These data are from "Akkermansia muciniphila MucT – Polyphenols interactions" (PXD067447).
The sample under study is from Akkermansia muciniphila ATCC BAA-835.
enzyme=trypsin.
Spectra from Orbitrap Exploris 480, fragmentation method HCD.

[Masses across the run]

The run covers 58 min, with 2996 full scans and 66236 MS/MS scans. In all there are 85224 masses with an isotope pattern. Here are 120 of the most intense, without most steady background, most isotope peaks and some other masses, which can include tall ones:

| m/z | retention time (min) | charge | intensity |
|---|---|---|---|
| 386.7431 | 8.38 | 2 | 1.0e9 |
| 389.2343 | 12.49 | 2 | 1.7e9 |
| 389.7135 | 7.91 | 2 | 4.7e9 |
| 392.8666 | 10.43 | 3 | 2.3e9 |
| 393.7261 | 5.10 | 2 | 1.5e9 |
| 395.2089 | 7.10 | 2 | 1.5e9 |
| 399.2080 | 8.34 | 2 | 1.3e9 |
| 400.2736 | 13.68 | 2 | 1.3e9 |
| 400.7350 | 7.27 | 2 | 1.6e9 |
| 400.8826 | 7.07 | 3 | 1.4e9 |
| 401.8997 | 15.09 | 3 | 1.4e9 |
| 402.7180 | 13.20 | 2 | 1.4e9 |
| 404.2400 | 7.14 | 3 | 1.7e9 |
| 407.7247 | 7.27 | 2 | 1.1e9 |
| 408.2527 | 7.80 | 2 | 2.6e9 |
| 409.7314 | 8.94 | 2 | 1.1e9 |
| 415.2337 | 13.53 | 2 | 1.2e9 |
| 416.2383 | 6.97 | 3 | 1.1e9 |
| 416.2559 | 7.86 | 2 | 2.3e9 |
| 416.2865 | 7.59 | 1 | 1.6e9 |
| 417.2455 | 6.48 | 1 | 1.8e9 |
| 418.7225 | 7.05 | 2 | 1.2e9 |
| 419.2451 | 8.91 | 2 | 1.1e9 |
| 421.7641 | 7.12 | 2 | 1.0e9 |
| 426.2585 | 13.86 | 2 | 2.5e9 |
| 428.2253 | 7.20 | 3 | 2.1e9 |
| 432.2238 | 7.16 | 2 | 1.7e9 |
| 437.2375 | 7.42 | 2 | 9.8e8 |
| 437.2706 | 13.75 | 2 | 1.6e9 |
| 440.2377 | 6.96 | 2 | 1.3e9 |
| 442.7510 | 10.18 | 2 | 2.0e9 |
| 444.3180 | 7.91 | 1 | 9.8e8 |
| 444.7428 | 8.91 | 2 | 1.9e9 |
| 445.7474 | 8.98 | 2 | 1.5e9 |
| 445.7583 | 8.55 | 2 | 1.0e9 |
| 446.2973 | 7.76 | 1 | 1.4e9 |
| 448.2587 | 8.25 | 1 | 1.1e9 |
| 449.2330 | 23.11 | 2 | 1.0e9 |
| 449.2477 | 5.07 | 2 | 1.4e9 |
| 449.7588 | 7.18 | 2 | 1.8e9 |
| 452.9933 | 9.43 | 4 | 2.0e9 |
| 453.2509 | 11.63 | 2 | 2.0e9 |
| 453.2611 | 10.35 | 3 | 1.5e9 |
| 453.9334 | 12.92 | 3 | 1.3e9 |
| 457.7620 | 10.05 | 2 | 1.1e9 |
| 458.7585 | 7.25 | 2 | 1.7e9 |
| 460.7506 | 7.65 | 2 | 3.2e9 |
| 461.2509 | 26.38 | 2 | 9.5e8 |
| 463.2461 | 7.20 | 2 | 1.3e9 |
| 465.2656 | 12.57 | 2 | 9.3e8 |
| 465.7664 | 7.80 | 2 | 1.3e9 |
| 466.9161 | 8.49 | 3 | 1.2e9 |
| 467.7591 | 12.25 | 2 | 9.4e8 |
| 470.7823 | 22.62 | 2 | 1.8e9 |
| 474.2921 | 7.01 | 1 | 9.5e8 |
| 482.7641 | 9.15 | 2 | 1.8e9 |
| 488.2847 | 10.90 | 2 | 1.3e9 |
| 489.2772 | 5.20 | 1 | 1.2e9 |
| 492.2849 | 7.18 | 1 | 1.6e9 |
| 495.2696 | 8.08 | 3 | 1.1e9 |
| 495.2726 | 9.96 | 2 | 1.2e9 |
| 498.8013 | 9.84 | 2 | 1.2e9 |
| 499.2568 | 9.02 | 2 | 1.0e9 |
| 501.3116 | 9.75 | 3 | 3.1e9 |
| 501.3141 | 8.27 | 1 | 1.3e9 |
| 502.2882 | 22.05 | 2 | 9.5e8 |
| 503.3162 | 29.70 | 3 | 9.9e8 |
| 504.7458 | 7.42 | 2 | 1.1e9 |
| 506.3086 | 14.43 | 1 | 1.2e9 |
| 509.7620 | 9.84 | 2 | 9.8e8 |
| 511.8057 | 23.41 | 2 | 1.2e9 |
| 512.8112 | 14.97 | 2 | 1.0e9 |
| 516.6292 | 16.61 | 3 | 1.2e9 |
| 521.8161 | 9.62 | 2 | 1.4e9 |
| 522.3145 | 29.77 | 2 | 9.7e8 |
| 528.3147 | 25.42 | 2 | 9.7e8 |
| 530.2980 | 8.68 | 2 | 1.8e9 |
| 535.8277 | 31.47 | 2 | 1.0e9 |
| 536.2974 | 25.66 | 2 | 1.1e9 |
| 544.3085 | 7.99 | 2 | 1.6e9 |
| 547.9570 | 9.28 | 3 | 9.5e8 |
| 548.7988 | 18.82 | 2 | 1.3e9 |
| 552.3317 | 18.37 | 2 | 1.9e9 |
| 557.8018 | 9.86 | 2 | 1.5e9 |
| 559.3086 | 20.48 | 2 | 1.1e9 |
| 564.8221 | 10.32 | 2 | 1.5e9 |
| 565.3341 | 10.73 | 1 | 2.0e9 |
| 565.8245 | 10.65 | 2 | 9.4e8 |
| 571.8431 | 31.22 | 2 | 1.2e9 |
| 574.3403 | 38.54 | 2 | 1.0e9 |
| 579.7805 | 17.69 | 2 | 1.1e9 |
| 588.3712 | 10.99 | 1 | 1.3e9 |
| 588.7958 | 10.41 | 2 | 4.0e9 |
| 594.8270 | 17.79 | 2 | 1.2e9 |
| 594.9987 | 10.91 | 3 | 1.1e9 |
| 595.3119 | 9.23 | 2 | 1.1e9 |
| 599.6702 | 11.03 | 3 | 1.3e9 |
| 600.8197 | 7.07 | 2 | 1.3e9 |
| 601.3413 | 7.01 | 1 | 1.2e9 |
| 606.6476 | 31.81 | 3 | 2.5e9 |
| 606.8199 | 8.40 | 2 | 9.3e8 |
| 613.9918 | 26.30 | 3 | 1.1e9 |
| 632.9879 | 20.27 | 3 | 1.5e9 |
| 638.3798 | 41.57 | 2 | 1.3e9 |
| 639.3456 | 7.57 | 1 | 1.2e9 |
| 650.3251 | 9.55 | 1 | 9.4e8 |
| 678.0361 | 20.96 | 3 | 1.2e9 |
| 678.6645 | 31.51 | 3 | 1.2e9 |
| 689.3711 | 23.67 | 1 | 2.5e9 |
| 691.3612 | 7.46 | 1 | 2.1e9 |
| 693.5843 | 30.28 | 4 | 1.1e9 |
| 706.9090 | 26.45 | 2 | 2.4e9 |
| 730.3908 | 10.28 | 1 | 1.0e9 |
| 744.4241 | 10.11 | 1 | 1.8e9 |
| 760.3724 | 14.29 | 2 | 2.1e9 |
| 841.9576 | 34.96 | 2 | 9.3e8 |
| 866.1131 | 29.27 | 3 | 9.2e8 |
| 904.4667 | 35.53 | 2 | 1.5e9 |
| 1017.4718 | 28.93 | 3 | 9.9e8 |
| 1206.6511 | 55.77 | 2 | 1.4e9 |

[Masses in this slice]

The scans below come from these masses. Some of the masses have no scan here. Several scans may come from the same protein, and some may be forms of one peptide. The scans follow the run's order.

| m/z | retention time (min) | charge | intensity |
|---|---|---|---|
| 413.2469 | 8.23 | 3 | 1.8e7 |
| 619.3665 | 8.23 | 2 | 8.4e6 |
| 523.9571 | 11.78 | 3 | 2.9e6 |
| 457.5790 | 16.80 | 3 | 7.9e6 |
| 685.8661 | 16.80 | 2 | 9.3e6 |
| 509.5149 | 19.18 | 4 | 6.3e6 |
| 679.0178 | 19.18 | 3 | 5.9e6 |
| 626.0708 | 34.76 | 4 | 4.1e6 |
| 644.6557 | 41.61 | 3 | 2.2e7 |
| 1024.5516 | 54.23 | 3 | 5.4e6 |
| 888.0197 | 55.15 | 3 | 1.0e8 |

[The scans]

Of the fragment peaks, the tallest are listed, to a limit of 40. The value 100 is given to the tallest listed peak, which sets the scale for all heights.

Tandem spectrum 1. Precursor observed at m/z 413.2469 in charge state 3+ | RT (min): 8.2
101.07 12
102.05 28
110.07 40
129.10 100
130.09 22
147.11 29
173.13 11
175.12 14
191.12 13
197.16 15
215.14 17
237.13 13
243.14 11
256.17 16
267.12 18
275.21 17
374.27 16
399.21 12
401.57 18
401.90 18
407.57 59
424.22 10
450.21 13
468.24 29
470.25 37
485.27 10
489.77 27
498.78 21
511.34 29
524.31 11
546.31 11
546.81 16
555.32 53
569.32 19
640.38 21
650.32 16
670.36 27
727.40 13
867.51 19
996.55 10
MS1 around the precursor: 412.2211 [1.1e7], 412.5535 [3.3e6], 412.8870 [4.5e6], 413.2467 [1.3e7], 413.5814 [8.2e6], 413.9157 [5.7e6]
What each peak is:
mz,ion
102.05,imm. E
110.07,imm. H
129.10,y1-H2O
130.09,y1-NH3
147.11,y1
237.13,int HV
243.14,b4++
256.17,y4++
275.21,y2
374.27,y3
407.57,parent-NH3+++
424.22,b7-NH3++
468.24,b4-NH3
485.27,b4
489.77,y8-H2O++
498.78,y8++
511.34,y4
546.31,b9++
546.81,y9-NH3++
555.32,y9++
640.38,y5
727.40,b6
867.51,y7
996.55,y8
What it could be: {"KLENLEHVKK": "99%"}

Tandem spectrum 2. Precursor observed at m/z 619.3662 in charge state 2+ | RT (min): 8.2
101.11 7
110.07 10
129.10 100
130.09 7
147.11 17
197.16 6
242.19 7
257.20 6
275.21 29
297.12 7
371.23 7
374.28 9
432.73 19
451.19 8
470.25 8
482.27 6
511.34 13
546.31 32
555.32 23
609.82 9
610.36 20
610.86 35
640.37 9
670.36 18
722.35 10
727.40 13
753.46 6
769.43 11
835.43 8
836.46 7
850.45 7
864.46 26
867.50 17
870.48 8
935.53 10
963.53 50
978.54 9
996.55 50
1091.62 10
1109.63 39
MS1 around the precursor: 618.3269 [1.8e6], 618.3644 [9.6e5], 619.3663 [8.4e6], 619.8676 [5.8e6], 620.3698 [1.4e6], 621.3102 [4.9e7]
Same neutral mass as scan 1, at another charge and at about the same time. Recurring here: that scan's y1, y2, y3, y4, y5, y7, y8 and y9++.
What each peak is:
mz,ion
101.11,a1
110.07,imm. H
129.10,y1-H2O
130.09,y1-NH3
147.11,y1
242.19,b2
257.20,y2-H2O
275.21,y2
371.23,b3
374.28,y3
432.73,b7++
482.27,b8++
511.34,y4
546.31,b9++
555.32,y9++
610.36,parent-H2O++
610.86,parent-NH3++
640.37,y5
727.40,b6
753.46,y6
836.46,a7
864.46,b7
867.50,y7
935.53,a8
963.53,b8
978.54,y8-H2O
996.55,y8
1091.62,b9
1109.63,y9
What it could be: {"KLENLEHVKK": "99%"}

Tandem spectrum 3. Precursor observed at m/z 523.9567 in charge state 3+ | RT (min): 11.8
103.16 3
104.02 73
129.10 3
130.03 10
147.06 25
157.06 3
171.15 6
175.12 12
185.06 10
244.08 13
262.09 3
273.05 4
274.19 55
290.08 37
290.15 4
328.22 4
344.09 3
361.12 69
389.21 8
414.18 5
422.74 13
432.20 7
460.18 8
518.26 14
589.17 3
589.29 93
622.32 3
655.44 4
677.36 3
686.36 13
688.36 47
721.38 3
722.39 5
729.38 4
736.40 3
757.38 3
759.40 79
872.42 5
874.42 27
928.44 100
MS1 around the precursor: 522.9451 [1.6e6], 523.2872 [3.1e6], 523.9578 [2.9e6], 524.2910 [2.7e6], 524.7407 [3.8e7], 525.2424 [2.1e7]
What each peak is:
mz,ion
129.10,y1-H2O
171.15,a2
328.22,y5++
655.44,y5
677.36,y11-H2O++
686.36,y11++
What it could be: {"VVEQC(+71.04)GLDPVRRK": "35%"}

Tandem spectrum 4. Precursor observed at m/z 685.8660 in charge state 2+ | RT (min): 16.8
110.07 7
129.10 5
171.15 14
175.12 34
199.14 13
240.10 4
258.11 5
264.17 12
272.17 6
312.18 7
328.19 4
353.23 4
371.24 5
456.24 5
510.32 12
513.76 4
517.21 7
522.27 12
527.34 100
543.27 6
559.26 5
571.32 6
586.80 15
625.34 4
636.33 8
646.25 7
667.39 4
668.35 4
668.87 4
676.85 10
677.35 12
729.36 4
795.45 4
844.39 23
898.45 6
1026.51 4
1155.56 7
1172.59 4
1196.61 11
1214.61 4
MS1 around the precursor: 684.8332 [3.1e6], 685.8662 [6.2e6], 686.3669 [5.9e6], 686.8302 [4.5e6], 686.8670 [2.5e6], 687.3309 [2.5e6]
What each peak is:
mz,ion
171.15,a2
175.12,y1
199.14,b2
240.10,int EQ-H2O
258.11,int EQ
328.19,b3
353.23,int PVR
456.24,b4
510.32,y4-NH3
513.76,y9-NH3++
522.27,y9++
527.34,y4
559.26,b5
586.80,y10++
625.34,y5-NH3
636.33,y11++
676.85,parent-H2O++
677.35,parent-NH3++
729.36,b7
795.45,y7-NH3
844.39,b8
898.45,y8-NH3
1026.51,y9-NH3
1155.56,y10-NH3
1172.59,y10
1196.61,b11
What it could be: {"VVEQCGLDPVRR": "99%"}

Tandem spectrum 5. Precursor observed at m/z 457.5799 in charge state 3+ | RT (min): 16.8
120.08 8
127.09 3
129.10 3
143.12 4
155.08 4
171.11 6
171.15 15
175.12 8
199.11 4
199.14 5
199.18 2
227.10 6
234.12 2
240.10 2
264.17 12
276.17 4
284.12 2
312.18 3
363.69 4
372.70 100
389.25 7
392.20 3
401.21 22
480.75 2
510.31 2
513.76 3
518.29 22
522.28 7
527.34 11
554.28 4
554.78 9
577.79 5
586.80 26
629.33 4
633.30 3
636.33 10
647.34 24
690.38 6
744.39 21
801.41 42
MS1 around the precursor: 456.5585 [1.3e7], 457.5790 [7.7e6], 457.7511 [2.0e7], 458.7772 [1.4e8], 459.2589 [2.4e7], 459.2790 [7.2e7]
The same neutral mass as scan 4, at another charge and at about the same time. The peaks in common include that scan's b2, y1, y4, y9++, y10++ and y11++.
What each peak is:
mz,ion
171.15,a2
175.12,y1
199.14,b2
264.17,y4++
510.31,y4-NH3
513.76,y9-NH3++
522.28,y9++
527.34,y4
577.79,y10-H2O++
586.80,y10++
636.33,y11++
What it could be: {"VVEQCGLDPVRR": "90%"}
Apparently also in the isolation window: LGPEEITR/2 at m/z 457.75, with b2 171.11, y2 276.17, y3 389.25, y4 518.29, y5 647.34, y6 744.39, y7 801.41

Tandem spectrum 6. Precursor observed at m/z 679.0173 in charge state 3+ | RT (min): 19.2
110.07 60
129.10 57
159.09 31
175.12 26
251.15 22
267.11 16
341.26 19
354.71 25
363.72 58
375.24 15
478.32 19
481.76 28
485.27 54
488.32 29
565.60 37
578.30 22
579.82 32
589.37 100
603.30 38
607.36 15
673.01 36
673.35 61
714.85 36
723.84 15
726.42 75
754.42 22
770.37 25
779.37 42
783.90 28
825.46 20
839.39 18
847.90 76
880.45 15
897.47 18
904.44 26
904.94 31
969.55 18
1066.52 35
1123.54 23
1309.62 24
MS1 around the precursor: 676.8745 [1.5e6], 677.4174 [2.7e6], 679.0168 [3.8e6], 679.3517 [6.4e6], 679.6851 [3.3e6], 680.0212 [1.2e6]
What each peak is:
mz,ion
110.07,imm. H
159.09,imm. W
175.12,y1
251.15,int IH
267.11,int HE
341.26,b3
354.71,y6-H2O++
363.72,y6++
375.24,y3
478.32,b4
485.27,y8++
488.32,y4
565.60,y15+++
578.30,y10++
589.37,y5
603.30,y16+++
607.36,b5
673.01,parent-H2O+++
673.35,parent-NH3+++
714.85,y13++
723.84,b13++
726.42,y6
770.37,y14-H2O++
779.37,y14++
839.39,y15-NH3++
847.90,y15++
880.45,b8
904.44,y16++
904.94,y16++ 13C
1066.52,b10
1123.54,b11
1309.62,b12
What it could be: {"KVIHEGTDADGWHTLTVR": "99%"}

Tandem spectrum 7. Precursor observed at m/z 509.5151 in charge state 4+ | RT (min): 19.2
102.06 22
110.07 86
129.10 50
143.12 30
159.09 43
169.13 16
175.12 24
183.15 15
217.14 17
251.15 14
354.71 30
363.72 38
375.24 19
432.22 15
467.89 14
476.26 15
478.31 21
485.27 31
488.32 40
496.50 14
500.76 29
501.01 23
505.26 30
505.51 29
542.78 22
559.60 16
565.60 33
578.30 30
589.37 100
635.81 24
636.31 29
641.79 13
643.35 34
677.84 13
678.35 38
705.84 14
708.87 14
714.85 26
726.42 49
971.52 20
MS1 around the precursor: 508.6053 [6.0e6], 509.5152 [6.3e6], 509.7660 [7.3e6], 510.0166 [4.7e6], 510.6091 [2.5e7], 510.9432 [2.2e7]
Same neutral mass as scan 6, at another charge and at about the same time. The peaks in common include scan 6's y4, y5, y6, y6++, y8++, y10++, y13++ and y15+++.
What each peak is:
mz,ion
102.06,imm. E
110.07,imm. H
159.09,imm. W
175.12,y1
251.15,int IH
354.71,y6-H2O++
363.72,y6++
375.24,y3
432.22,b8-NH3++
476.26,y8-H2O++
478.31,b4
485.27,y8++
488.32,y4
505.26,parent-NH3++++
505.51,parent-NH3++++ 13C
542.78,y9++
565.60,y15+++
578.30,y10++
589.37,y5
635.81,y11++
636.31,y17+++
705.84,y13-H2O++
714.85,y13++
726.42,y6
What it could be: {"KVIHEGTDADGWHTLTVR": "99%"}

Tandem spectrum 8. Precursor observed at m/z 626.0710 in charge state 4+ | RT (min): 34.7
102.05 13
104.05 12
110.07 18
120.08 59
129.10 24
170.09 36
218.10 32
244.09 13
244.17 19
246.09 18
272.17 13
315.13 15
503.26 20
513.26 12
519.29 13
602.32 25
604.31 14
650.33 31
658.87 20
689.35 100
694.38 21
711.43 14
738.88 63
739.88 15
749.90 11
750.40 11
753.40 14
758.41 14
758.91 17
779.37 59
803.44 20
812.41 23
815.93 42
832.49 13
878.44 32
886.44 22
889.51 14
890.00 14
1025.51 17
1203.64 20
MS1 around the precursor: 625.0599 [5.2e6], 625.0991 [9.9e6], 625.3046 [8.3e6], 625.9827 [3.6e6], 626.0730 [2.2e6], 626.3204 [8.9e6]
What each peak is:
mz,ion
102.05,imm. E
104.05,imm. M
110.07,imm. H
120.08,imm. F
513.26,y8++
519.29,y4
650.33,y5
689.35,b11++
738.88,b12++
779.37,y6
812.41,b13++
878.44,y7
1025.51,y8
What it could be: {"HIYRHTPTLEEVFVEMTRKD": "90%"}
Apparently also in the isolation window: NMDQAISEALAKTPGVCK/3 at m/z 625.98, with b2 246.09, y5 503.26, y6 604.31, y8 803.44, y12 1203.64

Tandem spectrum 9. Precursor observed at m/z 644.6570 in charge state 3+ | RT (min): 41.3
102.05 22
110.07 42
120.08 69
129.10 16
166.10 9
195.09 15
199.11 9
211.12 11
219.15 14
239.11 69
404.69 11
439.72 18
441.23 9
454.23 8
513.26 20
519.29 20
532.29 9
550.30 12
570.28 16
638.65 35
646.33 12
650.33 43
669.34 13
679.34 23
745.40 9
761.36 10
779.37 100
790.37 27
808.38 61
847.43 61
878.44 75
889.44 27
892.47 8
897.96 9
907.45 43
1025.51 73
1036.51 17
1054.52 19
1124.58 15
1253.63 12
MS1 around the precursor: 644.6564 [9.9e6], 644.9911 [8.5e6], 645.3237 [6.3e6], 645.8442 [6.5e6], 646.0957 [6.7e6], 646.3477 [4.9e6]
Compared with scan 8, this peptide measures about 569.31 Da lighter. Shared peaks include scan 8's y4, y5, y6, y7, y8 and y8++. Moved by the same mass, divided by the ion's charge: that scan's b11++ to 404.69 (b7++ here), b12++ to 454.23 (b8++ here).
What each peak is:
mz,ion
102.05,imm. E
110.07,imm. H
120.08,imm. F
199.11,int TP
211.12,a2
239.11,b2
404.69,b7++
439.72,y7++
441.23,int PTLE
454.23,b8++
513.26,y8++
519.29,y4
532.29,b5-H2O
550.30,b5
570.28,int PTLEE
638.65,parent-H2O+++
650.33,y5
669.34,int PTLEEV
679.34,b6
761.36,y6-H2O
779.37,y6
790.37,b7-H2O
808.38,b7
847.43,y14++
878.44,y7
889.44,b8-H2O
907.45,b8
1025.51,y8
1036.51,b9-H2O
1054.52,b9
1124.58,y9
What it could be: {"HTPTLEEVFVEMTRKD": "99%"}

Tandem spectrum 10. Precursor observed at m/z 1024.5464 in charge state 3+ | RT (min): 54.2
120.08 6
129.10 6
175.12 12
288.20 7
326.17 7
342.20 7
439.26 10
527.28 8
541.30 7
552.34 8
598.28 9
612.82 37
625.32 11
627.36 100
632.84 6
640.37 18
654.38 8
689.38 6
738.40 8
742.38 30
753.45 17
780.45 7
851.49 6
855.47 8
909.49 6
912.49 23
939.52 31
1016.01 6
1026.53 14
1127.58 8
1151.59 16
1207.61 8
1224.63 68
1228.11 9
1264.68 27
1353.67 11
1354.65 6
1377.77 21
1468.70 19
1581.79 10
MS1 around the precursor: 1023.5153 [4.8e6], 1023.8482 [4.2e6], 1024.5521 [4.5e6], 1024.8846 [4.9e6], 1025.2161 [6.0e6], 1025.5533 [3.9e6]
What each peak is:
mz,ion
129.10,a2
175.12,y1
288.20,y2
326.17,int PDL
342.20,int DLL
439.26,int PDLL
527.28,b6
552.34,int PDLLI
598.28,int PTNGLD
612.82,y11++
627.36,y5
640.37,b7
742.38,y6
753.45,b8
855.47,y7
912.49,y8
939.52,b10
1026.53,y9
1127.58,y10
1151.59,b12
1207.61,y11-NH3
1224.63,y11
1264.68,b13
1353.67,y12
1377.77,b14
1468.70,y13
1581.79,y14
What it could be: {"VGLADALLGEPDLLILDEPTNGLDPNQIR": "99%"}

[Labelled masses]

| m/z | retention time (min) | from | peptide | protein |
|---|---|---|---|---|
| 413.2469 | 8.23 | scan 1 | KLENLEHVKK | ABC transporter related (B2UL61) |
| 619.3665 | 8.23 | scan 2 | KLENLEHVKK | ABC transporter related (B2UL61) |
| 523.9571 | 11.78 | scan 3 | VVEQC(+71.04)GLDPVRRK (only a guess) | ABC transporter related (B2UL61), if the peptide is right |
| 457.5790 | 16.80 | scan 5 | VVEQCGLDPVRR | ABC transporter related (B2UL61) |
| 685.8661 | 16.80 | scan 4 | VVEQCGLDPVRR | ABC transporter related (B2UL61) |
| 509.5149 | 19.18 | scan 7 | KVIHEGTDADGWHTLTVR | ABC transporter related (B2UL61) |
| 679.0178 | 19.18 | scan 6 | KVIHEGTDADGWHTLTVR | ABC transporter related (B2UL61) |
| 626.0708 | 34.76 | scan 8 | HIYRHTPTLEEVFVEMTRKD | ABC transporter related (B2UL61) |
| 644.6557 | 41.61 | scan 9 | HTPTLEEVFVEMTRKD | ABC transporter related (B2UL61) |
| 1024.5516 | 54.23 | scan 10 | VGLADALLGEPDLLILDEPTNGLDPNQIR | ABC transporter related (B2UL61) |
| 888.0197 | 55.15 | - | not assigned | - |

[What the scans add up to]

- Scans 1, 2, 4, 5, 6, 7, 8, 9 and 10: 6 peptides of ABC transporter related (Amuc_0003, B2UL61). These scans cover residues 116-127, 141-169, 242-268 and 292-311 of its 311 residues. Scan 3 may belong here too.